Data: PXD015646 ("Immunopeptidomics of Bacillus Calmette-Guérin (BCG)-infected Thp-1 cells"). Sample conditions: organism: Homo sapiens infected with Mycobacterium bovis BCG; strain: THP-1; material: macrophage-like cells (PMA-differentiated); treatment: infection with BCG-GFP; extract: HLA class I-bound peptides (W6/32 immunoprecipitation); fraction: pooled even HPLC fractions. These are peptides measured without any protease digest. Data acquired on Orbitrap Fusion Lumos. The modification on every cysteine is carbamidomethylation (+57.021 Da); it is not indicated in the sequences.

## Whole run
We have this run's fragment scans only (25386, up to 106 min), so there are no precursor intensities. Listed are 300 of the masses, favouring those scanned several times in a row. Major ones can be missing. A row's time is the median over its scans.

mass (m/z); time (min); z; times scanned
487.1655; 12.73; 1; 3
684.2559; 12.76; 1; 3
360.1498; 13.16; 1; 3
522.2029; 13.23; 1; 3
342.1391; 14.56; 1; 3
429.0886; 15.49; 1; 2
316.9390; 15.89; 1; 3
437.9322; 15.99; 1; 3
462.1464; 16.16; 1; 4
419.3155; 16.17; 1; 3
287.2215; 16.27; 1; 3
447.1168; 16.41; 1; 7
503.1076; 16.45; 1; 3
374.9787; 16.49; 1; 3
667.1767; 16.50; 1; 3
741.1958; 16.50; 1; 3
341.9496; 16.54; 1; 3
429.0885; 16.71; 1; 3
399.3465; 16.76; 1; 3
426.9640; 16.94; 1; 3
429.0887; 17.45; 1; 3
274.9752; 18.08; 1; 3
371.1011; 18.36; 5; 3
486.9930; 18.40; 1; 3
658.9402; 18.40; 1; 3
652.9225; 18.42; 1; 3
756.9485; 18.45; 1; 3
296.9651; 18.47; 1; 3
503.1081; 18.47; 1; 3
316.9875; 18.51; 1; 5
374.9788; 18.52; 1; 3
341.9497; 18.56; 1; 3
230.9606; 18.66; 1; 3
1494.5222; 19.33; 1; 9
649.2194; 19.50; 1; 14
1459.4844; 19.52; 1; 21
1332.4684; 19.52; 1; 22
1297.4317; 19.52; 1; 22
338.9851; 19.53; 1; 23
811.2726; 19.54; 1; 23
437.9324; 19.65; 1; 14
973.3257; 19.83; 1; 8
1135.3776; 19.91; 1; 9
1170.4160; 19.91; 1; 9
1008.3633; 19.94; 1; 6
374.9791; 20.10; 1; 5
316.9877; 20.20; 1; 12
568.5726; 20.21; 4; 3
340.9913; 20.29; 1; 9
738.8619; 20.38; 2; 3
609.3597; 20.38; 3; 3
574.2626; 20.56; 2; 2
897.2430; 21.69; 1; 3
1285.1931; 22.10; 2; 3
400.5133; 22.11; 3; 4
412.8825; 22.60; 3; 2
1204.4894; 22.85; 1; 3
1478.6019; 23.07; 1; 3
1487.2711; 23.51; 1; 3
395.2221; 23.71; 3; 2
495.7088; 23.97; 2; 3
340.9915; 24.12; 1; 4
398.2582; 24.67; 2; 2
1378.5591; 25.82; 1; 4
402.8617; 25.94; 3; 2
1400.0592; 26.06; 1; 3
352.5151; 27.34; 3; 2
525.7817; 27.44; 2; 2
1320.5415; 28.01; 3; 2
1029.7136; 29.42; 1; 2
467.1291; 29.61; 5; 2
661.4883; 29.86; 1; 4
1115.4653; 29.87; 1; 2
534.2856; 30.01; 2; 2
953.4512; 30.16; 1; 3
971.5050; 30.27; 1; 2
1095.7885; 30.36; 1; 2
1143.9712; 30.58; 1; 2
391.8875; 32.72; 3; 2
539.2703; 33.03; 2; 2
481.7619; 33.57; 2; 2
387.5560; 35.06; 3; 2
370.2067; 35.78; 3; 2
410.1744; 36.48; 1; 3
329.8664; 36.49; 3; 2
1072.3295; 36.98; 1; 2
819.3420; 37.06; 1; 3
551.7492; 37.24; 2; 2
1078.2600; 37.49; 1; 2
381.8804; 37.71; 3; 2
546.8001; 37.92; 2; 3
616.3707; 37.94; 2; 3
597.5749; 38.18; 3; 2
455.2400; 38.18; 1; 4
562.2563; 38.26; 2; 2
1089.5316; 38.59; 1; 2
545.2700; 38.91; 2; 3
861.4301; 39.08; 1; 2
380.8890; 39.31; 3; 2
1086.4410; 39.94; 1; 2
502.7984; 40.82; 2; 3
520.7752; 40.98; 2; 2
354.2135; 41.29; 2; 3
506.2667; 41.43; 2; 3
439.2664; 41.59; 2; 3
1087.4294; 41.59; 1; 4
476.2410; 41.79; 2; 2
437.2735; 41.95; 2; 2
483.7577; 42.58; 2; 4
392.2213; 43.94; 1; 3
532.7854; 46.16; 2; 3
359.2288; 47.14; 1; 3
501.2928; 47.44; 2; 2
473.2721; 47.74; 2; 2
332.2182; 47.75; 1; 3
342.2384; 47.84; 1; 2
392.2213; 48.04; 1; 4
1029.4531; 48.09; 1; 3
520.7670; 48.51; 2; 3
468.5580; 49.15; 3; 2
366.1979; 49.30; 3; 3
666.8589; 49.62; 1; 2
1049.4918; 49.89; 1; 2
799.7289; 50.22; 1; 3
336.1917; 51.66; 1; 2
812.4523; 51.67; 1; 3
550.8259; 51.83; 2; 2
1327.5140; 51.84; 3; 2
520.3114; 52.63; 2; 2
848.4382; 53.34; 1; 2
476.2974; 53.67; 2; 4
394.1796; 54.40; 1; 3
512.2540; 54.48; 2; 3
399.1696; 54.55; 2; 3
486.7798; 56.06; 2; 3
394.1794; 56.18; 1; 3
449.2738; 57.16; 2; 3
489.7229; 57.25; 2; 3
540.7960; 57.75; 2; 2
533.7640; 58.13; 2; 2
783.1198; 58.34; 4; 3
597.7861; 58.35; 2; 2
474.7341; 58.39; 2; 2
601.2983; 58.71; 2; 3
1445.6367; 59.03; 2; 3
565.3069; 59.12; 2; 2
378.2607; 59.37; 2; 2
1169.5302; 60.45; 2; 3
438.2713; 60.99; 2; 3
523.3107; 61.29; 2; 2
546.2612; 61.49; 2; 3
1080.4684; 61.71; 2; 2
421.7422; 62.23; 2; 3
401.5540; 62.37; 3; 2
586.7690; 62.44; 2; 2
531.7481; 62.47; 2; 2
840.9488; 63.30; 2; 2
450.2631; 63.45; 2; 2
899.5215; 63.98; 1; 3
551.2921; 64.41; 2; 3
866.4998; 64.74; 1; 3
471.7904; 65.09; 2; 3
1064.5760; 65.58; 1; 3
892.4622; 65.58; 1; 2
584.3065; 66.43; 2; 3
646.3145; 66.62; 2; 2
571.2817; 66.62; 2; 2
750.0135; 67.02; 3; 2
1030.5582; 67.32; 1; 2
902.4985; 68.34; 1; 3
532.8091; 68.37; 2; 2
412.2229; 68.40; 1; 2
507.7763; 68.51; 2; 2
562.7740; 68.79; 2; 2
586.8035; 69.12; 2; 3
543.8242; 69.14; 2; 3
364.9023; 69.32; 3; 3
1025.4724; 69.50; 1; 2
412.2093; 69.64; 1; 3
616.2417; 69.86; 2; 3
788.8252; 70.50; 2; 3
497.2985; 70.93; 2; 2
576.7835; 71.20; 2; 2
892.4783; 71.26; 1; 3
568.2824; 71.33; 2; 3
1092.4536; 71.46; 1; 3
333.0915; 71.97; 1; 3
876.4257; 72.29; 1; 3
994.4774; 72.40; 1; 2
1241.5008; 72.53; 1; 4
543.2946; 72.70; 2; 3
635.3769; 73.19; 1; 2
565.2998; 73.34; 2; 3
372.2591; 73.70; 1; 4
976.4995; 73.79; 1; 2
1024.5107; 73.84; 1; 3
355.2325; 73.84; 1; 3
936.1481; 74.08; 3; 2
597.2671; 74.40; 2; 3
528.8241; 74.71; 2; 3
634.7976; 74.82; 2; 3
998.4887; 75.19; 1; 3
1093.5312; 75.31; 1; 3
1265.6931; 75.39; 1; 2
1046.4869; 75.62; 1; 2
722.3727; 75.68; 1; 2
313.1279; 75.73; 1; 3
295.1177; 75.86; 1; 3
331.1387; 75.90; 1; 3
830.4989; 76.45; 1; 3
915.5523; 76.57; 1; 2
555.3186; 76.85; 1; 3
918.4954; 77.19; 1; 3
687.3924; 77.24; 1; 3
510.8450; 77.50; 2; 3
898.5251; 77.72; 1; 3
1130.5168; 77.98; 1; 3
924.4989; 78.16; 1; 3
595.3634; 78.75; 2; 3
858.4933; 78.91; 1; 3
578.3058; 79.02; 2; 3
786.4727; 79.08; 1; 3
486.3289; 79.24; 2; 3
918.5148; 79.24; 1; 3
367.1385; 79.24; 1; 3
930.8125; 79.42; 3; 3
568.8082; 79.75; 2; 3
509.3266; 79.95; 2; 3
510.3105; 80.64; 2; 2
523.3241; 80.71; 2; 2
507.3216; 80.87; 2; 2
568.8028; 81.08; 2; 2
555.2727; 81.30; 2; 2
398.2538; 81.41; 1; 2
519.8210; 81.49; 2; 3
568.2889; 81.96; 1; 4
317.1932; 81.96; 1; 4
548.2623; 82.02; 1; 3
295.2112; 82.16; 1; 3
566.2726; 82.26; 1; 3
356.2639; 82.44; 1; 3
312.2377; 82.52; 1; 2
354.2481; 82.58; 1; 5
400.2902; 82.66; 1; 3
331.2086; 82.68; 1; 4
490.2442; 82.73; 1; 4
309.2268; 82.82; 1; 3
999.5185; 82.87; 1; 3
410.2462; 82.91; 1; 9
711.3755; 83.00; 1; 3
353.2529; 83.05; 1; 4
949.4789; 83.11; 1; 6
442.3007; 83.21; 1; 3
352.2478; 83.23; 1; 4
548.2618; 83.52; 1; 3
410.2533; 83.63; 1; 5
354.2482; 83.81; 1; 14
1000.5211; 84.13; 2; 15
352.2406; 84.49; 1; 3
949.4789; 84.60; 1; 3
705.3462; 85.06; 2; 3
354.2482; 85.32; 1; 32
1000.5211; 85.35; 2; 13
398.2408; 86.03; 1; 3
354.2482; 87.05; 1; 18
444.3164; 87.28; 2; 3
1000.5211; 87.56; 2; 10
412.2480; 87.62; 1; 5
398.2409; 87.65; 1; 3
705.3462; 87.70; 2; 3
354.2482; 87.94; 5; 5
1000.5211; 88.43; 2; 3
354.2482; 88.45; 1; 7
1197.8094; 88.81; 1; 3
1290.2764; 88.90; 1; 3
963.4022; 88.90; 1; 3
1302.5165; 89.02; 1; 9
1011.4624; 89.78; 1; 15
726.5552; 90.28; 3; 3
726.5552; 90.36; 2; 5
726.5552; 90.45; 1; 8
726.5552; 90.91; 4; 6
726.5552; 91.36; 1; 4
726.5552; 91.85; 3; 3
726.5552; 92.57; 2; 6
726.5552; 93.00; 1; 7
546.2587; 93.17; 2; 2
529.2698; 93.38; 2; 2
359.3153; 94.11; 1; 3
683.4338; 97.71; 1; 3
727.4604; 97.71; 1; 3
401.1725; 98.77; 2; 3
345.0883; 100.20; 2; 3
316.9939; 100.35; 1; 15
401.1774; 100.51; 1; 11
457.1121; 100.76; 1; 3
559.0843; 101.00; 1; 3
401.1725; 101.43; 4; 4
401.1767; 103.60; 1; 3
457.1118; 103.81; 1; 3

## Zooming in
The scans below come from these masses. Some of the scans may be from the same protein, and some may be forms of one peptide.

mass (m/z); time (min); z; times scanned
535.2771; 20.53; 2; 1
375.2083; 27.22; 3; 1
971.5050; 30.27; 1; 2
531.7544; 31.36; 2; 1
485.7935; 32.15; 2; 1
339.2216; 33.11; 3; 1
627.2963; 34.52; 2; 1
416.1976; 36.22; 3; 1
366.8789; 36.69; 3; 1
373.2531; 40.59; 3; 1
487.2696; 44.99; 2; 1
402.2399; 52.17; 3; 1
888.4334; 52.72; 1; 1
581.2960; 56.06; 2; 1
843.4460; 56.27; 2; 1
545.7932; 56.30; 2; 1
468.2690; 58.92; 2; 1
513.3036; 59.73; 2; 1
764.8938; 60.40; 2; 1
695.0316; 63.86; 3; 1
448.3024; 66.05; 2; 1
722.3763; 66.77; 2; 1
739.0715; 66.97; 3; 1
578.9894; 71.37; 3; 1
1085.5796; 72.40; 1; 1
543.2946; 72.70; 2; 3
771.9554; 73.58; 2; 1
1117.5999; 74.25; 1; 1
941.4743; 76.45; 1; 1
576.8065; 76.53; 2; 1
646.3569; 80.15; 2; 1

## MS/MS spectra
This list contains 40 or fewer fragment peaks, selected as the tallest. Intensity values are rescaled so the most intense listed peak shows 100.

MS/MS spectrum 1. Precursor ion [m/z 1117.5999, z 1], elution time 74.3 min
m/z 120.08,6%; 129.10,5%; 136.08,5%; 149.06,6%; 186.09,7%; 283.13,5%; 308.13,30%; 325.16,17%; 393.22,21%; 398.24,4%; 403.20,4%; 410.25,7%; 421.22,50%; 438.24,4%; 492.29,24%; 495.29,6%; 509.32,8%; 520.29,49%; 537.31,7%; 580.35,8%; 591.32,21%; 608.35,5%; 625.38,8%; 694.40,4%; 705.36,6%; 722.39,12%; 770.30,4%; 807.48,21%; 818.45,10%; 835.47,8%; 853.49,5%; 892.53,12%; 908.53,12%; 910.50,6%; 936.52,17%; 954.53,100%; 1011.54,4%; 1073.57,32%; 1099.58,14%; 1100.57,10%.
Marked peaks: 283.13 y2 +TY, 325.16 b3 +[Gln->pyro-Glu]-QGR, 438.24 b4 +L, 537.31 b5 +V, 608.35 b6 +A, 722.39 b7 +N, 835.47 b8 +L, 936.52 b9 +T, 520.29 b5-NH3, 591.32 b6-NH3, 705.36 b7-NH3, 818.45 b8-NH3, 410.25 a4, 509.32 a5, 580.35 a6, 694.40 a7, 807.48 a8, 908.53 a9, 1099.58 parent-H2O, 1100.57 parent-NH3, 398.24 int LVAN, 136.08 Y immonium
Top hit: [Gln->pyro-Glu]-QGRLVANLTY
P(correct): 0.99
Other possibilities: none

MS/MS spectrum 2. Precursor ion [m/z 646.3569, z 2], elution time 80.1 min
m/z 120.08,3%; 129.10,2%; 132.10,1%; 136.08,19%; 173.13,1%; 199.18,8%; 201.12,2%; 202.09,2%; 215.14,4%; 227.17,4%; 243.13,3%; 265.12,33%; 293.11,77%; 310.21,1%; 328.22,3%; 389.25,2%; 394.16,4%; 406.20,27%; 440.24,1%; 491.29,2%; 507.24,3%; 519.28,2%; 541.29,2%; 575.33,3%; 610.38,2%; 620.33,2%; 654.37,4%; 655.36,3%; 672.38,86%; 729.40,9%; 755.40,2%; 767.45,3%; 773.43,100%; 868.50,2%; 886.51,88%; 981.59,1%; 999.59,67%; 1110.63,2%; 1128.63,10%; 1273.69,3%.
Marked peaks: 389.25 y3 +RLT, 575.33 y4 +W, 672.38 y5 +P, 773.43 y6 +T, 886.51 y7 +I, 999.59 y8 +I, 1128.63 y9 +E, 293.11 b2 +YE, 406.20 b3 +I, 519.28 b4 +I, 620.33 b5 +T, 215.14 y2-H2O, 654.37 y5-H2O, 655.36 y5-NH3, 868.50 y7-H2O, 1110.63 y9-H2O, 265.12 a2, 491.29 a4, 199.18 int II-CO, 227.17 int II, 243.13 int EI, 310.21 int IIT-H2O, 328.22 int IIT, 440.24 int PWR, 541.29 int TPWR, 136.08 Y immonium
Top hit: YEIITPWRLT
P(correct): 0.99
Other possibilities: none

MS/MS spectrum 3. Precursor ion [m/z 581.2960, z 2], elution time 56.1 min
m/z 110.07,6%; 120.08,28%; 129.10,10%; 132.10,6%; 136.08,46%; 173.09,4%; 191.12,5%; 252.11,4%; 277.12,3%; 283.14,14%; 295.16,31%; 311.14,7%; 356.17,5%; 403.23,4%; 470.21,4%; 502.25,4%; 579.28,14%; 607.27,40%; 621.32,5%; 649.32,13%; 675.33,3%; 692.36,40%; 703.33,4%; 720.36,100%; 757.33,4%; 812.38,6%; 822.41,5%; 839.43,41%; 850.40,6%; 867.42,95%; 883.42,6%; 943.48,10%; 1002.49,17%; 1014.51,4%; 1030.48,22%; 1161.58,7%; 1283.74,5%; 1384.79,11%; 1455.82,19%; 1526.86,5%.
Marked peaks: 132.10 y1 +L, 295.16 y2 +Y, 943.48 y7, 1014.51 y8 +A, 356.17 b3 +FAH, 470.21 b4 +N, 607.27 b5 +H, 720.36 b6 +L, 867.42 b7 +F, 1030.48 b8 +Y, 703.33 b6-NH3, 850.40 b7-NH3, 191.12 a2, 579.28 a5, 692.36 a6, 839.43 a7, 1002.49 a8, 1161.58 parent, 252.11 int HN, 283.14 int FY-CO, 311.14 int FY, 502.25 int HNHL, 110.07 H immonium, 120.08 F immonium, 136.08 Y immonium
Top hit: FAHNHLFYL
P(correct): 0.99
Other possibilities: none

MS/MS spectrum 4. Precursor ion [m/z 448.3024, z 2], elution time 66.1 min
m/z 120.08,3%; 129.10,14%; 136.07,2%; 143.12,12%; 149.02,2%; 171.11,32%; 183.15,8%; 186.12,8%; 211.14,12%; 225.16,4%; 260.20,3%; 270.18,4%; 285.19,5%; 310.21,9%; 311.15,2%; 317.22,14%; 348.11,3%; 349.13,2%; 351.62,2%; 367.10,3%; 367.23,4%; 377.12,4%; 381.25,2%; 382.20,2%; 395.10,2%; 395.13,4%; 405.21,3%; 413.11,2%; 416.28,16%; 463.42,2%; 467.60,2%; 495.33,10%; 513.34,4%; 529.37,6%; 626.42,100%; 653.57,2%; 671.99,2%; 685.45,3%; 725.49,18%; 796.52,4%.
Marked peaks: 260.20 y2 +KL, 317.22 y3 +G, 416.28 y4 +V, 529.37 y5 +L, 626.42 y6 +P, 725.49 y7 +V, 796.52 y8 +A, 171.11 b2 +VA, 270.18 b3 +V, 367.23 b4 +P, 143.12 a2, 183.15 int PL-CO, 186.12 int GK, 211.14 int PL, 285.19 int VGK, 310.21 int VPL, 381.25 int AVPL, 495.33 int PLVGK
Top hit: VAVPLVGKL
P(correct): 0.98
Other possibilities: none

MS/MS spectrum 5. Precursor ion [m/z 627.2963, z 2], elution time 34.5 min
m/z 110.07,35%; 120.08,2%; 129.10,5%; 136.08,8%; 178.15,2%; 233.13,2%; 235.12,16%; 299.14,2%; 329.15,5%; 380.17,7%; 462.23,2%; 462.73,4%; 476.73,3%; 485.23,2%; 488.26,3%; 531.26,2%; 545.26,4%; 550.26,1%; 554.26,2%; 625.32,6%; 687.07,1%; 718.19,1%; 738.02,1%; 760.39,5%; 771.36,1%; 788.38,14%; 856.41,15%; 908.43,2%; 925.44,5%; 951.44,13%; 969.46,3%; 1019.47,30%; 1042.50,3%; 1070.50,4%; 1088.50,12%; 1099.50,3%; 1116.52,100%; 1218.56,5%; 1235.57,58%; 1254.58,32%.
Marked peaks: 329.15 y2 +YF, 856.41 y6, 1019.47 y7 +Y, 1116.52 y8 +P, 235.12 b2 +HP, 625.32 b5 +YAR, 925.44 b7 +HY, 1088.50 b8 +Y, 1099.50 y8-NH3, 550.26 y8-NH3²⁺, 380.17 b3-H2O, 1070.50 b8-H2O, 488.26 int PYAR, 788.38 int PYARHY, 110.07 H immonium, 120.08 F immonium, 136.08 Y immonium
Top hit: HPYARHYYF
P(correct): 0.98
Other possibilities: none

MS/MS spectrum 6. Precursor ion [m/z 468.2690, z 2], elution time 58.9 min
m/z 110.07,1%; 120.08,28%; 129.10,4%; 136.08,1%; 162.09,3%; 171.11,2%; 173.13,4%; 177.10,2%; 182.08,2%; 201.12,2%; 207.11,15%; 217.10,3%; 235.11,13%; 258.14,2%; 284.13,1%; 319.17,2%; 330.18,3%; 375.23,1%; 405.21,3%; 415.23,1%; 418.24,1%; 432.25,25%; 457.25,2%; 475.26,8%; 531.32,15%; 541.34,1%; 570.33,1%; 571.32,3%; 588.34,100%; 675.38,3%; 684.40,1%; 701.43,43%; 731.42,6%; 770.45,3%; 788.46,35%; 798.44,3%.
Marked peaks: 375.23 y3 +SRL, 432.25 y4 +G, 531.32 y5 +V, 588.34 y6 +G, 701.43 y7 +I, 788.46 y8 +S, 235.11 b2 +FS, 405.21 b4 +IG, 415.23 y4-NH3, 570.33 y6-H2O, 571.32 y6-NH3, 684.40 y7-NH3, 770.45 y8-H2O, 217.10 b2-H2O, 330.18 b3-H2O, 207.11 a2, 171.11 int IG, 173.13 int SI-CO, 201.12 int SI, 258.14 int SIG, 120.08 F immonium
Top hit: FSIGVGSRL
P(correct): 0.99
Other possibilities: none

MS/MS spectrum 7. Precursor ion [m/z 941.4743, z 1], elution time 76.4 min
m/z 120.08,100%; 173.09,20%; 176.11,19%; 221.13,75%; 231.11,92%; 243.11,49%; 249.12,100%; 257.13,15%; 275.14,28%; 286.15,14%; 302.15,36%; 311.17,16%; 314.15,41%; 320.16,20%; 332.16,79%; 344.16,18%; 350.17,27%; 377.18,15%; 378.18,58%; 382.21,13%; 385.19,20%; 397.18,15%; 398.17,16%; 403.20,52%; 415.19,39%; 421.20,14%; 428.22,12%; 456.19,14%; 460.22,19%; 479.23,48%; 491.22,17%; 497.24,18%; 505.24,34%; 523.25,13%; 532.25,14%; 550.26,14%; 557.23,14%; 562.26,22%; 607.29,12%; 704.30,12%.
Marked peaks: 249.12 b2 +FT, 497.24 b4 +FT, 428.22 y5-NH3, 479.23 b4-H2O, 550.26 b5-H2O, 607.29 b6-H2O, 221.13 a2, 243.11 int AGN, 302.15 int FTA-H2O, 314.15 int AGNA, 320.16 int FTA, 344.16 int TAGN, 377.18 int FTAG, 120.08 F immonium
Top hit: FTFTAGNAL
P(correct): 0.90
Other possibilities: none

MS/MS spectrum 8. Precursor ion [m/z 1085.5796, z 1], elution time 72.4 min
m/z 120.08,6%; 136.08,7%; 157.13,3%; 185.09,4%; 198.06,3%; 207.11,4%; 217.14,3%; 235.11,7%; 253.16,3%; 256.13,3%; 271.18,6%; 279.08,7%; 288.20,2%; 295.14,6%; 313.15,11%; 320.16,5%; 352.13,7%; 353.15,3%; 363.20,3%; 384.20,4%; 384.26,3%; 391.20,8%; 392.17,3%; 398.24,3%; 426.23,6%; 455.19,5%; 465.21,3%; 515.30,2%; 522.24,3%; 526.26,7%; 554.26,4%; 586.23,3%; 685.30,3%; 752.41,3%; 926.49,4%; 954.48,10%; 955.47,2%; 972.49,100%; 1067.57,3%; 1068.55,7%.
Marked peaks: 288.20 y2 +RL, 752.41 y6, 235.11 b2 +YA, 391.20 b4 +VG, 554.26 b5 +Y, 685.30 b6 +M, 954.48 b8 +LR, 515.30 y4-NH3, 207.11 a2, 363.20 a4, 526.26 a5, 926.49 a8, 1067.57 parent-H2O, 1068.55 parent-NH3, 320.16 int VGY, 352.13 int GYM, 465.21 int GYML, 136.08 Y immonium
Top hit: YAVGYMLRL
P(correct): 0.99
Other possibilities: none

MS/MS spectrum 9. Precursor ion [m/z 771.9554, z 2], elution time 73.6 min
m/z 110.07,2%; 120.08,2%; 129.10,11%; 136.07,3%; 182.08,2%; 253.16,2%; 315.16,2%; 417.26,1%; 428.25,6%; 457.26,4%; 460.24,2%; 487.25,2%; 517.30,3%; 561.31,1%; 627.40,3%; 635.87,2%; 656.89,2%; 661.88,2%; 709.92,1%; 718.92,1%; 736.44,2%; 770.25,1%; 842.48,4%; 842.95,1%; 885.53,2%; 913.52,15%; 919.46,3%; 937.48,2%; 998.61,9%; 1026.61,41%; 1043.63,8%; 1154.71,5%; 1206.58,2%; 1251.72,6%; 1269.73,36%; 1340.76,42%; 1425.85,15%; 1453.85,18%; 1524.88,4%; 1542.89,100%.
Marked peaks: 517.30 y5, 417.26 b3 +LRF, 627.40 b5 +PL, 842.48 b7 +TN, 913.52 b8 +A, 457.26 b8²⁺, 1026.61 b9 +I, 1154.71 b10 +K, 1269.73 b11 +D, 1340.76 b12 +A, 1453.85 b13 +L, 253.16 b2-NH3, 1251.72 b11-H2O, 661.88 b12-H2O²⁺, 718.92 b13-NH3²⁺, 885.53 a8, 998.61 a9, 1425.85 a13, 1542.89 parent, 315.16 int KDA, 428.25 int AIKD, 120.08 F immonium
Top hit: LRFPLTNAIKDALA
P(correct): 0.99
Other possibilities: none

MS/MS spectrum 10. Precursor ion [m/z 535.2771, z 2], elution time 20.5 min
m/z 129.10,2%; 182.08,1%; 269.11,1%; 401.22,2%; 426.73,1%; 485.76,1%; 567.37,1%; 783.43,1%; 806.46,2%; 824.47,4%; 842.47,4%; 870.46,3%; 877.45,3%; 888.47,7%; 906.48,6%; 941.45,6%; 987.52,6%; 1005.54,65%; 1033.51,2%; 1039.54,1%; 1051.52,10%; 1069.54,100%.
Marked peaks: 182.08 y1 +Y, 269.11 y2 +S, 941.45 y8, 567.37 b5, 401.22 b7²⁺ +M[Oxidation]S, 888.47 b8 +S, 877.45 y8-CH4SO, 783.43 b7-H2O, 824.47 b8-CH4SO, 870.46 b8-H2O, 1069.54 parent
Top hit: KPRGKM[Oxidation]SSY
P(correct): 0.90
Other possibilities: none

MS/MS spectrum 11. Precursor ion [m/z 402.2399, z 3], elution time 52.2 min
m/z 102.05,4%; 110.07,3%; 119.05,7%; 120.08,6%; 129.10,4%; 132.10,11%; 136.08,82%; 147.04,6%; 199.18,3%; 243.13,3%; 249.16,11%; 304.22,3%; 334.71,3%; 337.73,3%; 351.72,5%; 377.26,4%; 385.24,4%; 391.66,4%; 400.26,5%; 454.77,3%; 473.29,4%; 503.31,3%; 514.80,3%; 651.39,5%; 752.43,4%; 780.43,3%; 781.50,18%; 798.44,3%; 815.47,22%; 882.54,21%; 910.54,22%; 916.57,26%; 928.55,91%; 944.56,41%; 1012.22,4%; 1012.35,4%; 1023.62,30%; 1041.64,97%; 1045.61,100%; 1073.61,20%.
Marked peaks: 132.10 y1 +L, 815.47 y6, 928.55 y7 +I, 1041.64 y8 +L, 351.72 b5²⁺, 944.56 b7 +IE, 1073.61 b8 +E, 243.13 y2-H2O, 798.44 y6-NH3, 910.54 y7-H2O, 1023.62 y8-H2O, 249.16 a2, 916.57 a7, 1045.61 a8, 102.05 E immonium, 136.08 Y immonium
Top hit: YLIRRIEEL
P(correct): 0.95
Other possibilities: none

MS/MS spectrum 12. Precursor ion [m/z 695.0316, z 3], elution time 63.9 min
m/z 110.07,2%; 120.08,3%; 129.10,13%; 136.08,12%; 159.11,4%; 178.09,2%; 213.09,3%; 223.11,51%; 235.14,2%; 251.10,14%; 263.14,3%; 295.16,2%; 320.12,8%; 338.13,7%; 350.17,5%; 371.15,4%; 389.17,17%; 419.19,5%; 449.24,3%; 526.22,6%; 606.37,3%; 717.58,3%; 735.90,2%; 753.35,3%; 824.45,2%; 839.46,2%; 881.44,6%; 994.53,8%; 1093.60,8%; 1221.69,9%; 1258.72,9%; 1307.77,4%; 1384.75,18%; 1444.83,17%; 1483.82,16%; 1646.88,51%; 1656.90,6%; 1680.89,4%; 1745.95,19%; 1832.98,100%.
Marked peaks: 389.17 y4, 526.22 y5 +H, 753.35 y7 +QV, 881.44 y8 +K, 994.53 y9 +L, 1093.60 y10 +V, 1221.69 y11 +K, 1384.75 y12 +Y, 1483.82 y13 +V, 1646.88 y14 +Y, 1745.95 y15 +V, 1832.98 y16 +S, 251.10 b2 +SY, 338.13 b3 +S, 371.15 y4-H2O, 320.12 b3-H2O, 419.19 b4-H2O, 223.11 a2, 213.09 int PD, 235.14 int VY-CO, 263.14 int VY, 350.17 int YSV, 449.24 int SVYV, 110.07 H immonium, 136.08 Y immonium
Top hit: SYSVYVYKVLKQVHPDTG
P(correct): 0.99
Other possibilities: none

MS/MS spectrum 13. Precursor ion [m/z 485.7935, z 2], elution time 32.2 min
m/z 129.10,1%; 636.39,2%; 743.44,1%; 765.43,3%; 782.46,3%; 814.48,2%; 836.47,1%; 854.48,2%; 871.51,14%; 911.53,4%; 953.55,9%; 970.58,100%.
Marked peaks: 743.44 y7, 814.48 y8 +A, 782.46 b7, 636.39 b6-NH3, 765.43 b7-NH3, 836.47 b8-NH3, 970.58 parent
Top hit: RAVGRLEAV
P(correct): 0.90
Other possibilities: none

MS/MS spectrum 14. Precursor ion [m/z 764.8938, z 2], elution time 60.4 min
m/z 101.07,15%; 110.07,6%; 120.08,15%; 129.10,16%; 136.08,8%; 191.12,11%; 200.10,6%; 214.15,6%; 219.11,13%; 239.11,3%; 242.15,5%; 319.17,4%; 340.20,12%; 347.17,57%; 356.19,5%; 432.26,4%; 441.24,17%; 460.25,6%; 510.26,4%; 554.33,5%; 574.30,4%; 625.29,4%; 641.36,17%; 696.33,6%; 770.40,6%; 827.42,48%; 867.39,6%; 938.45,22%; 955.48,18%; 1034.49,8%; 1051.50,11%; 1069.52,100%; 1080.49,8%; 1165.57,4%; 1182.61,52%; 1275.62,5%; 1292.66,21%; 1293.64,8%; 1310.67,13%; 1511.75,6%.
Marked peaks: 340.20 y3 +HAL, 441.24 y4 +T, 554.33 y5 +I, 641.36 y6 +S, 770.40 y7 +E, 827.42 y8 +G, 955.48 y9 +Q, 1069.52 y10 +N, 1182.61 y11 +I, 1310.67 y12 +Q, 219.11 b2 +FA, 347.17 b3 +Q, 460.25 b4 +I, 574.30 b5 +N, 938.45 y9-NH3, 1165.57 y11-NH3, 1292.66 y12-H2O, 1293.64 y12-NH3, 191.12 a2, 319.17 a3, 432.26 a4, 200.10 int AQ, 214.15 int QI-CO, 239.11 int TH, 242.15 int QI, 356.19 int QIN, 101.07 Q immonium, 110.07 H immonium, 120.08 F immonium
Top hit: FAQINQGESITHAL
P(correct): 0.99
Other possibilities: none

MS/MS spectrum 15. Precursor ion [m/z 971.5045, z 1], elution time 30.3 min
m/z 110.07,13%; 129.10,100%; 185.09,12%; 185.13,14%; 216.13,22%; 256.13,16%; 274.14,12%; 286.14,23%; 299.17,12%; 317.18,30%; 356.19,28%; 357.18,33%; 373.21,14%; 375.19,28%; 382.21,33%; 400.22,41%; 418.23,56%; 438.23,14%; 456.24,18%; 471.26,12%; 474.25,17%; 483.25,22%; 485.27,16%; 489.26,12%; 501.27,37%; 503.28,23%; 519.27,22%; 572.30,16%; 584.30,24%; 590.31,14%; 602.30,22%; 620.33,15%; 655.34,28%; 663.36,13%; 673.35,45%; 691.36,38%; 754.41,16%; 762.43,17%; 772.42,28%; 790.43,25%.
Marked peaks: 655.34 y6, 317.18 b3 +TSK, 418.23 b4 +T, 519.27 b5 +T, 620.33 b6 +T, 691.36 b7 +A, 790.43 b8 +V, 400.22 b4-H2O, 501.27 b5-H2O, 602.30 b6-H2O, 673.35 b7-H2O, 772.42 b8-H2O, 663.36 a7, 762.43 a8, 256.13 int TTA-H2O, 274.14 int TTA, 373.21 int TTAV, 375.19 int TTTA
Top hit: TSKTTTAVY
P(correct): 0.99
Other possibilities: none

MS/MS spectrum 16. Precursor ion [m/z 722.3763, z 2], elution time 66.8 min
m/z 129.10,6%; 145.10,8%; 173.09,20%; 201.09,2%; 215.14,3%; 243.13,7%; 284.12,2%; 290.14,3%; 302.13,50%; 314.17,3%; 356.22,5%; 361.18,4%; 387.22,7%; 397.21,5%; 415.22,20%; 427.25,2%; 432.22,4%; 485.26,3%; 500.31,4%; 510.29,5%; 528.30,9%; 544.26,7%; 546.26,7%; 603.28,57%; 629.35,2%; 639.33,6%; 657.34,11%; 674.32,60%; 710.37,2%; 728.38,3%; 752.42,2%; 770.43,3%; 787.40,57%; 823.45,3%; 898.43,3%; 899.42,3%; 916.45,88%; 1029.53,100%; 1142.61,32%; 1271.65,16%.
Marked peaks: 290.14 y2 +RD, 361.18 y3 +A, 432.22 y4 +A, 546.26 y5 +N, 603.28 y6 +G, 674.32 y7 +A, 787.40 y8 +L, 916.45 y9 +E, 1029.53 y10 +L, 1142.61 y11 +I, 1271.65 y12 +E, 173.09 b2 +TA, 302.13 b3 +E, 415.22 b4 +I, 528.30 b5 +L, 657.34 b6 +E, 770.43 b7 +L, 898.43 y9-H2O, 899.42 y9-NH3, 284.12 b3-H2O, 397.21 b4-H2O, 510.29 b5-H2O, 639.33 b6-H2O, 752.42 b7-H2O, 823.45 b8-H2O, 145.10 a2, 387.22 a4, 500.31 a5, 629.35 a6, 201.09 int AE, 215.14 int EI-CO, 243.13 int EI, 314.17 int AEI, 356.22 int EIL, 427.25 int AEIL, 485.26 int EILE
Top hit: TAEILELAGNAARD
P(correct): 0.99
Other possibilities: none

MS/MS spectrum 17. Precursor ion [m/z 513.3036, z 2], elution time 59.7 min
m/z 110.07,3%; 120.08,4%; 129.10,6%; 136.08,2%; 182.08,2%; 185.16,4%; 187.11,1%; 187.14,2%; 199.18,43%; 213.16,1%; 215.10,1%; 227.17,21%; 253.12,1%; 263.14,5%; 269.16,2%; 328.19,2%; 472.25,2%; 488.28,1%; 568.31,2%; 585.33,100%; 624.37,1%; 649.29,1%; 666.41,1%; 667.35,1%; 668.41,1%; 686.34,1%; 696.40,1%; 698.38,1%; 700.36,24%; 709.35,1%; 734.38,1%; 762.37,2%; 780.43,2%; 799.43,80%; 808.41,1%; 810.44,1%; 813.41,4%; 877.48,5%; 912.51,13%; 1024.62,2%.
Marked peaks: 488.28 y4, 585.33 y5 +P, 700.36 y6 +D, 799.43 y7 +V, 912.51 y8 +I, 227.17 b2 +II, 568.31 y5-NH3, 877.48 b8-NH3, 199.18 a2, 185.16 int IV-CO, 187.11 int VD-CO, 213.16 int IV, 215.10 int VD, 328.19 int IVD
Top hit: IIVDPAREL
P(correct): 0.99
Other possibilities: none

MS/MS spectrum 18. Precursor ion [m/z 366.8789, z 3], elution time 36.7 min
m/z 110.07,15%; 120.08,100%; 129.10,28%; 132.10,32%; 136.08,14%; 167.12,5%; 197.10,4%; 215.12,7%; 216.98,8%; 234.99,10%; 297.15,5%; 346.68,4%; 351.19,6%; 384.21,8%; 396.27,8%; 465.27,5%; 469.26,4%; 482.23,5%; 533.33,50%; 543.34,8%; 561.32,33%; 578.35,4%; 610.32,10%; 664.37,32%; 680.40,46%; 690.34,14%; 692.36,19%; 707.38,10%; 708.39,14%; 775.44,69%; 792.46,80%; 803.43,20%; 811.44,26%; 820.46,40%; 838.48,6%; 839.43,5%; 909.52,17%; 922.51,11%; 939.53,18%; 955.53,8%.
Marked peaks: 132.10 y1 +L, 610.32 b5, 707.38 b6 +P, 820.46 b7 +L, 297.15 b5-NH3²⁺, 690.34 b6-NH3, 803.43 b7-NH3, 792.46 a7, 351.19 int HGR, 482.23 int MHGR, 110.07 H immonium, 120.08 F immonium
Top hit: KMHGRPLFL
P(correct): 0.98
Other possibilities: none

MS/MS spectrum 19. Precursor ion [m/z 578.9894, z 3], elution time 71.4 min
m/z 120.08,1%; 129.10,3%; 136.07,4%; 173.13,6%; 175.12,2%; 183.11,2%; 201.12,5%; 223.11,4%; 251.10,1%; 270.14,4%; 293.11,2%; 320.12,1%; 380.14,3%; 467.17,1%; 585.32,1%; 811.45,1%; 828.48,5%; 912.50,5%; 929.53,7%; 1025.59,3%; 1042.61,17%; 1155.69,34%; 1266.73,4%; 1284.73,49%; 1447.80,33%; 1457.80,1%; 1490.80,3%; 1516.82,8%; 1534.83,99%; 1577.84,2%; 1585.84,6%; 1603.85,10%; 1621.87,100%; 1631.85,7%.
Marked peaks: 175.12 y1 +R, 828.48 y6, 929.53 y7 +T, 1042.61 y8 +I, 1155.69 y9 +I, 1284.73 y10 +E, 1447.80 y11 +Y, 1534.83 y12 +S, 1621.87 y13 +S, 201.12 b2 +LS, 912.50 y7-NH3, 1025.59 y8-NH3, 1266.73 y10-H2O, 1516.82 y12-H2O, 1603.85 y13-H2O, 183.11 b2-H2O, 270.14 b3-H2O, 173.13 a2, 223.11 int SY-CO, 251.10 int SY, 293.11 int YE, 380.14 int SYE, 467.17 int SSYE, 136.07 Y immonium
Top hit: LSSYEIITPWRLTR
P(correct): 0.99
Other possibilities: none

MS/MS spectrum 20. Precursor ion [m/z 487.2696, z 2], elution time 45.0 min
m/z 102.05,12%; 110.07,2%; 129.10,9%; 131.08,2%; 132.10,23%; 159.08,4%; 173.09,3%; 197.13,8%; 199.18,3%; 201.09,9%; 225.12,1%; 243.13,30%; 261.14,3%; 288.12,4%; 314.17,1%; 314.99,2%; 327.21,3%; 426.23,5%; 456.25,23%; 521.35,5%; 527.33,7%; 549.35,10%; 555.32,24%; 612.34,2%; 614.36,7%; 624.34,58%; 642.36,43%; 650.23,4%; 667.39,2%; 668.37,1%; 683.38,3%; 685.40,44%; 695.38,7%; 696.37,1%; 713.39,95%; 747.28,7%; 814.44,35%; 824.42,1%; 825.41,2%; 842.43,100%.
Marked peaks: 132.10 y1 +L, 261.14 y2 +E, 327.21 b3 +RAV, 456.25 b4 +E, 555.32 b5 +V, 642.36 b6 +S, 713.39 b7 +A, 842.43 b8 +E, 243.13 y2-H2O, 314.17 y3-H2O, 624.34 b6-H2O, 695.38 b7-H2O, 696.37 b7-NH3, 824.42 b8-H2O, 825.41 b8-NH3, 527.33 a5, 614.36 a6, 685.40 a7, 814.44 a8, 131.08 int SA-CO, 159.08 int SA, 173.09 int AE-CO, 201.09 int AE, 288.12 int SAE, 102.05 E immonium
Top hit: RAVEVSAEL
P(correct): 0.99
Other possibilities: none

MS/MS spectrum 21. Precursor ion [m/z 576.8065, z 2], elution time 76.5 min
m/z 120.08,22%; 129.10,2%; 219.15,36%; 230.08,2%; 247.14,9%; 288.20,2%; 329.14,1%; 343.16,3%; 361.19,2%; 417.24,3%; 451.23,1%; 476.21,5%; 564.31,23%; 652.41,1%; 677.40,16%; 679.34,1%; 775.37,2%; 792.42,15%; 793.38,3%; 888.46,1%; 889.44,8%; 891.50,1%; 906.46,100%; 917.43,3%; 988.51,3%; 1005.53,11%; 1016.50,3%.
Marked peaks: 288.20 y2 +RI, 417.24 y3 +E, 564.31 y4 +F, 677.40 y5 +I, 792.42 y6 +D, 906.46 y7 +N, 1005.53 y8 +V, 247.14 b2 +FV, 361.19 b3 +N, 476.21 b4 +D, 888.46 y7-H2O, 889.44 y7-NH3, 988.51 y8-NH3, 219.15 a2, 230.08 int ND, 329.14 int VND, 343.16 int NDI, 120.08 F immonium
Top hit: FVNDIFERI
P(correct): 0.99
Other possibilities: none

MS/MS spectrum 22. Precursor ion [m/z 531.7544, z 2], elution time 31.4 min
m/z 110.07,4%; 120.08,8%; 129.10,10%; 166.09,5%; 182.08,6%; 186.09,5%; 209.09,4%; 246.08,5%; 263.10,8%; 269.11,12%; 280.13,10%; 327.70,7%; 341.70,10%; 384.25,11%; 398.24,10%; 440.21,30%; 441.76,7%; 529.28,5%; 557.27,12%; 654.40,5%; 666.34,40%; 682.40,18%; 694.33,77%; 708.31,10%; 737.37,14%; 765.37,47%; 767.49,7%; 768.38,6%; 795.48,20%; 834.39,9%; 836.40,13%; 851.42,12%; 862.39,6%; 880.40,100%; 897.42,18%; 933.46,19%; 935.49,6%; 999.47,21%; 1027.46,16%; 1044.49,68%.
Marked peaks: 166.09 y1 +F, 280.13 y2 +N, 708.31 y6, 836.40 y7 +K, 933.46 y8 +P, 897.42 b8, 263.10 y2-NH3, 209.09 b2-H2O, 557.27 b5-H2O, 694.33 b6-H2O, 765.37 b7-H2O, 880.40 b8-NH3, 440.21 b8-H2O²⁺, 186.09 int AN, 110.07 H immonium, 120.08 F immonium
Top hit: EPKGYHANF
P(correct): 0.99
Other possibilities: none

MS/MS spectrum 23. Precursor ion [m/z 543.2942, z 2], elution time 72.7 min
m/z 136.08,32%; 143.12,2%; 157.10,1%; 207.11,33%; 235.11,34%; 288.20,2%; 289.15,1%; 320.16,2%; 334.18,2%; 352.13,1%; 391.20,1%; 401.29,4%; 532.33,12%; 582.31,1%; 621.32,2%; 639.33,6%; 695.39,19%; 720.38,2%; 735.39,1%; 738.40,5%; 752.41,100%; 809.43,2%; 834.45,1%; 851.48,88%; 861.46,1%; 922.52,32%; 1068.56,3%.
Same neutral mass as scan 8, in a different charge state and at about the same time. Shared peaks include scan 8's b2, b4, y2 and y6.
Marked peaks: 288.20 y2 +RL, 401.29 y3 +L, 532.33 y4 +M, 695.39 y5 +Y, 752.41 y6 +G, 851.48 y7 +V, 922.52 y8 +A, 235.11 b2 +YA, 334.18 b3 +V, 391.20 b4 +G, 735.39 y6-NH3, 834.45 y7-NH3, 207.11 a2, 157.10 int VG, 320.16 int VGY, 352.13 int GYM, 136.08 Y immonium
Top hit: YAVGYMLRL
P(correct): 0.99
Other possibilities: none

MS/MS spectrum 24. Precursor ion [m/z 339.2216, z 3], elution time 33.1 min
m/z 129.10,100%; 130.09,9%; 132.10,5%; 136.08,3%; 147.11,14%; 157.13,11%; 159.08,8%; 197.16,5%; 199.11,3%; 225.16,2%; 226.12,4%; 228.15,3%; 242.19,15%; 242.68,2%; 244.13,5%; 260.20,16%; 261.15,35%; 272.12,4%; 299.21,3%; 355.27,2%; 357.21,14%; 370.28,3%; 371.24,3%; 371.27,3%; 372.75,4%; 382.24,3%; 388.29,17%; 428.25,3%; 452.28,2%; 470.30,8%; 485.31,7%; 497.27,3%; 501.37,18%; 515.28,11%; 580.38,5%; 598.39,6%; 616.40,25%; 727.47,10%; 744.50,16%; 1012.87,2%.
Marked peaks: 147.11 y1 +K, 260.20 y2 +I, 388.29 y3 +K, 501.37 y4 +L, 616.40 y5 +D, 744.50 y6 +K, 372.75 y6²⁺, 159.08 b2 +SA, 515.28 b5 +LKD, 129.10 y1-H2O, 130.09 y1-NH3, 242.19 y2-H2O, 370.28 y3-H2O, 371.27 y3-NH3, 242.68 y4-NH3²⁺, 598.39 y5-H2O, 727.47 y6-NH3, 382.24 b4-H2O, 497.27 b5-H2O, 355.27 int LKI, 357.21 int LKD, 428.25 int ALKD, 470.30 int LKDL, 485.31 int KDLK
Top hit: SALKDLKIK
P(correct): 0.99
Other possibilities: none

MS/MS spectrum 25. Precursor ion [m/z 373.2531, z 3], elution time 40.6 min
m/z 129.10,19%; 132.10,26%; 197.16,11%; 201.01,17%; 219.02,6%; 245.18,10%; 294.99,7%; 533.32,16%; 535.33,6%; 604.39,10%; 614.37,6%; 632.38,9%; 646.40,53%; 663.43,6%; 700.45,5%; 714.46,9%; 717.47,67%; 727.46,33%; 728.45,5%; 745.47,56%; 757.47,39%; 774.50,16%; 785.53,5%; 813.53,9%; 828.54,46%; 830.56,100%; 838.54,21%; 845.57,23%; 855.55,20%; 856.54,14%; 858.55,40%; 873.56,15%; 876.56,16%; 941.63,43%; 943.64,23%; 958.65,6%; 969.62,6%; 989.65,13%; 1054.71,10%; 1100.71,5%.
Marked peaks: 132.10 y1 +L, 245.18 y2 +L, 876.56 y7, 989.65 y8 +L, 646.40 b5, 774.50 b6 +K, 873.56 b7 +V, 858.55 y7-H2O, 757.47 b6-NH3, 855.55 b7-H2O, 856.54 b7-NH3, 969.62 b8-NH3, 845.57 a7, 533.32 int FRTK
Top hit: KLFRTKVLL
P(correct): 0.99
Other possibilities: none

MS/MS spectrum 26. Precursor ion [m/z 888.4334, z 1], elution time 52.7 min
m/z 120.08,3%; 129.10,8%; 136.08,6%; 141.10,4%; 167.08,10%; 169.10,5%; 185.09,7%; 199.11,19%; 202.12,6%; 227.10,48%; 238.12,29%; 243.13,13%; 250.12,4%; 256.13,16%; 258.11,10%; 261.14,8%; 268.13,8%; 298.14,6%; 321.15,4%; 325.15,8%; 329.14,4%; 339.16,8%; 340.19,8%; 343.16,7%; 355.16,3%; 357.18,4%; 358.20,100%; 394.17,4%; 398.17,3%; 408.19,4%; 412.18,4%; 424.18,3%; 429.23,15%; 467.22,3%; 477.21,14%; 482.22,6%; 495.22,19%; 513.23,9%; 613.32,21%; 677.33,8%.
Marked peaks: 261.14 y2 +EL, 358.20 y3 +P, 429.23 y4 +A, 613.32 y6 +PS, 243.13 y2-H2O, 340.19 y3-H2O, 355.16 b4-H2O, 513.23 b6-H2O, 238.12 int PSA-H2O, 256.13 int PSA, 298.14 int APE, 357.18 int TPSA, 482.22 int PSAPE
Top hit: SSTPSAPEL
P(correct): 0.98
Other possibilities: none

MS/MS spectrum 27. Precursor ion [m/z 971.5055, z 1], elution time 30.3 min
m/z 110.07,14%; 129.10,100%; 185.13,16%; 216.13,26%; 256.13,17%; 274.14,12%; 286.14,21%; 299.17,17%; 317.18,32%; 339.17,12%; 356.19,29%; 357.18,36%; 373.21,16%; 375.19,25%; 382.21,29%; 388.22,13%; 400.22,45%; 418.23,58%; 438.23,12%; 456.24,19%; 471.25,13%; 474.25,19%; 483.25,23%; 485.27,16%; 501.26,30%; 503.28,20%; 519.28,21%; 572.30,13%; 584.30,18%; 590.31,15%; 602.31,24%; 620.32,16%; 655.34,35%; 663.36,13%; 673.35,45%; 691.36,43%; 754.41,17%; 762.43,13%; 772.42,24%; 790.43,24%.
The same precursor as scan 15 and at about the same time. The peaks in common include that scan's b3, b4, b5, b6, b7 and b8.
Marked peaks: 317.18 b3 +TSK, 418.23 b4 +T, 519.28 b5 +T, 620.32 b6 +T, 691.36 b7 +A, 790.43 b8 +V, 400.22 b4-H2O, 501.26 b5-H2O, 602.31 b6-H2O, 673.35 b7-H2O, 772.42 b8-H2O, 663.36 a7, 762.43 a8, 216.13 int SK, 256.13 int TTA-H2O, 274.14 int TTA, 373.21 int TTAV, 375.19 int TTTA
Top hit: TSKTTTAVY
P(correct): 0.99
Other possibilities: none

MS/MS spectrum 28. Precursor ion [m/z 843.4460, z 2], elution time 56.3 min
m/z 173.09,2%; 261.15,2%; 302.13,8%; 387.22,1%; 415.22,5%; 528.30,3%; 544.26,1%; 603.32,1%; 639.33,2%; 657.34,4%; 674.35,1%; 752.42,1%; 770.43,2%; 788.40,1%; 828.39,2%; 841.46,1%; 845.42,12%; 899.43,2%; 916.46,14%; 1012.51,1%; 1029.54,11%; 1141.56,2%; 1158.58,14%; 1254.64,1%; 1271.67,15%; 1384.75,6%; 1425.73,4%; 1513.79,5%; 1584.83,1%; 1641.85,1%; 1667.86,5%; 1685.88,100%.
Relative to scan 16, the neutral mass is about 242.14 Da heavier. Recurring here: scan 16's b2, b3, b4, b5, b6 and b7. Moved by the same mass: scan 16's y3 to 603.32 (y5 here), y4 to 674.35 (y6 here), y5 to 788.40 (y7 here), y6 to 845.42 (y8 here), y7 to 916.46 (y9 here).
Marked peaks: 261.15 y2 +NK, 603.32 y5 +ARD, 674.35 y6 +A, 788.40 y7 +N, 845.42 y8 +G, 916.46 y9 +A, 1029.54 y10 +L, 1158.58 y11 +E, 1271.67 y12 +L, 1384.75 y13 +I, 1513.79 y14 +E, 1584.83 y15 +A, 173.09 b2 +TA, 302.13 b3 +E, 415.22 b4 +I, 528.30 b5 +L, 657.34 b6 +E, 770.43 b7 +L, 841.46 b8 +A, 1425.73 b14, 828.39 y8-NH3, 899.43 y9-NH3, 1141.56 y11-NH3, 1254.64 y12-NH3, 639.33 b6-H2O, 752.42 b7-H2O, 387.22 a4, 1685.88 parent
Top hit: TAEILELAGNAARDNK
P(correct): 0.99
Other possibilities: none

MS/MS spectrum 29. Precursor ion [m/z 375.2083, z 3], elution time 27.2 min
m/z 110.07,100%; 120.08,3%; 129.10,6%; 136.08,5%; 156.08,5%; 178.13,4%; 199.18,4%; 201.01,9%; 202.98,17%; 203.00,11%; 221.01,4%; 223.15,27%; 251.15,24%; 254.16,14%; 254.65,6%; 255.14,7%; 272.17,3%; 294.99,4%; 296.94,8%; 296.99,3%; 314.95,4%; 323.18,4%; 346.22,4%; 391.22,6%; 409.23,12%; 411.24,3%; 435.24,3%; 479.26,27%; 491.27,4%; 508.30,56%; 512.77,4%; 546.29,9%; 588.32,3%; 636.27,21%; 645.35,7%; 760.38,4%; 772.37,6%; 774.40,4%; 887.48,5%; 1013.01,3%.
Marked peaks: 255.14 y2 +HV, 411.24 y3 +R, 508.30 y4 +P, 254.65 y4²⁺, 645.35 y5 +H, 323.18 y5²⁺, 760.38 y6 +D, 251.15 b2 +HL, 479.26 b4 +LD, 435.24 b7²⁺ +HPR, 491.27 y4-NH3, 346.22 b3-H2O, 223.15 a2, 254.16 int PR, 391.22 int HPR, 110.07 H immonium
Top hit: HLLDHPRHV
P(correct): 0.99
Other possibilities: none

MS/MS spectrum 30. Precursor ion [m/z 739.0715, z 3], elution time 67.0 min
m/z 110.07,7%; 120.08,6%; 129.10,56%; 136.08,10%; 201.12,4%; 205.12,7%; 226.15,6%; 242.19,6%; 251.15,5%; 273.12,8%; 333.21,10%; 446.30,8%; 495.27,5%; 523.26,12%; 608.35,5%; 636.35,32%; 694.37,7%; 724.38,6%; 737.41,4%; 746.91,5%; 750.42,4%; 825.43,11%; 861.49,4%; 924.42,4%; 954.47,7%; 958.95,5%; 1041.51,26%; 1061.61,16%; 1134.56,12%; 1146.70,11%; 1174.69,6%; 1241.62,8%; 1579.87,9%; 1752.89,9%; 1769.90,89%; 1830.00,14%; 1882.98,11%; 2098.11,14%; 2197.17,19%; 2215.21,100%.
Marked peaks: 205.12 y2 +SV, 333.21 y3 +K, 446.30 y4 +L, 724.38 y6 +YD, 825.43 y7 +T, 954.47 y8 +E, 1041.51 y9 +S, 1241.62 y11 +SI, 1579.87 y14 +PKL, 1830.00 y16 +HL, 273.12 b3 +SAN, 523.26 b5 +LH, 636.35 b6 +L, 861.49 b8 +PK, 1061.61 b10 +LS, 1174.69 b11 +I, 1769.90 b16, 1882.98 b17 +L, 2098.11 b19 +KS, 737.41 b14-H2O²⁺, 1752.89 b16-NH3, 495.27 a5, 608.35 a6, 1146.70 a11, 201.12 int LS, 226.15 int PK, 242.19 int KL, 251.15 int LH, 110.07 H immonium, 136.08 Y immonium
Top hit: SANLHLPKLSISETYDLKSV
P(correct): 0.99
Other possibilities: none

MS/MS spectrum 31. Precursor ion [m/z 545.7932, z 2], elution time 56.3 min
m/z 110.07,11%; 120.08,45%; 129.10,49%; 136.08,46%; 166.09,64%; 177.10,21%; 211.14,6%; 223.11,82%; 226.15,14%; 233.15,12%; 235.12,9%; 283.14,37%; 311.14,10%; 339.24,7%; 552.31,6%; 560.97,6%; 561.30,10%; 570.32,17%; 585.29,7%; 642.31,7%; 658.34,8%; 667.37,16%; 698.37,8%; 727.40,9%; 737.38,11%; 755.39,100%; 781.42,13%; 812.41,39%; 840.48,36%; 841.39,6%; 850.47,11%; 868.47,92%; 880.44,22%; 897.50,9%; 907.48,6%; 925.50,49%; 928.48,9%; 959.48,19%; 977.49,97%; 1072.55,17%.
Marked peaks: 166.09 y1 +F, 223.11 y2 +G, 880.44 y8, 977.49 y9 +P, 211.14 b2 +LP, 339.24 b3 +K, 698.37 b6 +TEE, 755.39 b7 +G, 868.47 b8 +L, 925.50 b9 +G, 959.48 y9-H2O, 737.38 b7-H2O, 850.47 b8-H2O, 907.48 b9-H2O, 727.40 a7, 840.48 a8, 897.50 a9, 226.15 int PK, 585.29 int PKTEE, 642.31 int PKTEEG, 120.08 F immonium
Top hit: LPKTEEGLGF
P(correct): 0.99
Other possibilities: none

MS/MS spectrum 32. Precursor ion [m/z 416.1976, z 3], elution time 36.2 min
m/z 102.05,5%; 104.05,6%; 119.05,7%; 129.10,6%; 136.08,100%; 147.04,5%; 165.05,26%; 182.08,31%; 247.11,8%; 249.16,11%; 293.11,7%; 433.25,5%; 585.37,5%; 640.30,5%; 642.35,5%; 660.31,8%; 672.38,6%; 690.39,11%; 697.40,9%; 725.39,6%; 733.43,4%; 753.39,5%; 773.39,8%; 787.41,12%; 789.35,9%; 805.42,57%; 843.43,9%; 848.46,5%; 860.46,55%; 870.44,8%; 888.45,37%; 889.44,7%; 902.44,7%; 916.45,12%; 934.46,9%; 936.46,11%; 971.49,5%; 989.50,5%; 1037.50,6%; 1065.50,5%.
Marked peaks: 182.08 y1 +Y, 433.25 b3 +YLR, 690.39 b5 +KE, 805.42 b6 +D, 936.46 b7 +M, 1065.50 b8 +E, 293.11 y2-H2O, 672.38 b5-H2O, 787.41 b6-H2O, 249.16 a2, 1037.50 a8, 102.05 E immonium, 104.05 M immonium, 136.08 Y immonium
Top hit: YLRKEDMEY
P(correct): 0.99
Other possibilities: none

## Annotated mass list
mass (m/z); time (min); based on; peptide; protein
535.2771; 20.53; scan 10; KPRGKM[Oxidation]SSY; HMGB2 (or a close relative)
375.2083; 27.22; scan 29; HLLDHPRHV; NLRP3
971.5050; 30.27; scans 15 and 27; TSKTTTAVY; NLRP3
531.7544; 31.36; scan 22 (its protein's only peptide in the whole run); EPKGYHANF; TGFB1 (rests on one peptide)
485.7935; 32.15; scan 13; RAVGRLEAV; CAP1
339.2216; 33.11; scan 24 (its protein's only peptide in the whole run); SALKDLKIK; ARPC1B (rests on one peptide)
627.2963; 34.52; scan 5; HPYARHYYF; NIBAN2
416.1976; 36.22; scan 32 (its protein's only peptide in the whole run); YLRKEDMEY; SRSF9 (rests on one peptide)
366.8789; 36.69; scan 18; KMHGRPLFL; PHKB
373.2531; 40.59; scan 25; KLFRTKVLL; MAN2A1
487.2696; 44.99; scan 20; RAVEVSAEL; TARBP1
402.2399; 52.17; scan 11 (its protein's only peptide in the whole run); YLIRRIEEL; MTA1 (or a close relative) (rests on one peptide)
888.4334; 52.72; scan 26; SSTPSAPEL; PHKB
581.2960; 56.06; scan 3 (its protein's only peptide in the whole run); FAHNHLFYL; TPCN1 (rests on one peptide)
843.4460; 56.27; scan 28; TAEILELAGNAARDNK; H2AC7 (or a close relative)
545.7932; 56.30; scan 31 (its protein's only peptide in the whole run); LPKTEEGLGF; LIN7C (rests on one peptide)
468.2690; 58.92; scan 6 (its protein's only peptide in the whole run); FSIGVGSRL; TARBP2 (rests on one peptide)
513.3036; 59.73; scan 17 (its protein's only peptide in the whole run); IIVDPAREL; UNC45A (rests on one peptide)
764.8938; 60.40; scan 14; FAQINQGESITHAL; CAP1
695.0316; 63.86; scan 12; SYSVYVYKVLKQVHPDTG; H2BC18 (or a close relative)
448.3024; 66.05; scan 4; VAVPLVGKL; DERL1
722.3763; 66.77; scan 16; TAEILELAGNAARD; H2AC7 (or a close relative)
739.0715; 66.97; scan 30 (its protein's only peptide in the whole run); SANLHLPKLSISETYDLKSV; SERPINA1 of Bos taurus, a contaminant (rests on one peptide)
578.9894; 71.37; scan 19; LSSYEIITPWRLTR; ADAM9
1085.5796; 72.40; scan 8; YAVGYMLRL; CHI3L1
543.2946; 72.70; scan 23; YAVGYMLRL; CHI3L1
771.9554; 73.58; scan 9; LRFPLTNAIKDALA; CHI3L1
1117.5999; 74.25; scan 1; [Gln->pyro-Glu]-QGRLVANLTY; ITGAL
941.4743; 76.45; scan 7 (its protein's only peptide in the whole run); FTFTAGNAL; PARL (rests on one peptide)
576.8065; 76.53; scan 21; FVNDIFERI; H2BC18 (or a close relative)
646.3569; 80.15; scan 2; YEIITPWRLT; ADAM9

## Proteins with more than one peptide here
- Scans 2 and 19: 2 peptides of Disintegrin and metalloproteinase domain-containing protein 9 (ADAM9, Q13443, Homo sapiens). These scans cover residues 40-53 of its 819 residues.
- Scans 8, 9 and 23: 2 peptides of Chitinase-3-like protein 1 (CHI3L1, P36222, Homo sapiens). These scans cover residues 239-247 and 368-381 of its 383 residues.
- Scans 12 and 21: 2 peptides of Histone H2B type 2-F (H2BC18, Q5QNW6, Homo sapiens). These scans cover residues 37-54 and 66-74 of its 126 residues. Each could also come from a close relative.
- Scans 13 and 14: 2 peptides of Adenylyl cyclase-associated protein 1 (CAP1, Q01518, Homo sapiens). These scans cover residues 13-21 and 258-271 of its 475 residues.
- Scans 15, 27 and 29: 2 peptides of NACHT, LRR and PYD domains-containing protein 3 (NLRP3, Q96P20, Homo sapiens). These scans cover residues 360-368 and 435-443 of its 1036 residues.
- Scans 16 and 28: 2 peptides of Histone H2A type 1-D (H2AC7, P20671, Homo sapiens). These scans cover residues 60-75 of its 130 residues. Each could also come from a close relative.
- Scans 18 and 26: 2 peptides of Phosphorylase b kinase regulatory subunit beta (PHKB, Q93100, Homo sapiens). These scans cover residues 610-618 and 700-708 of its 1093 residues.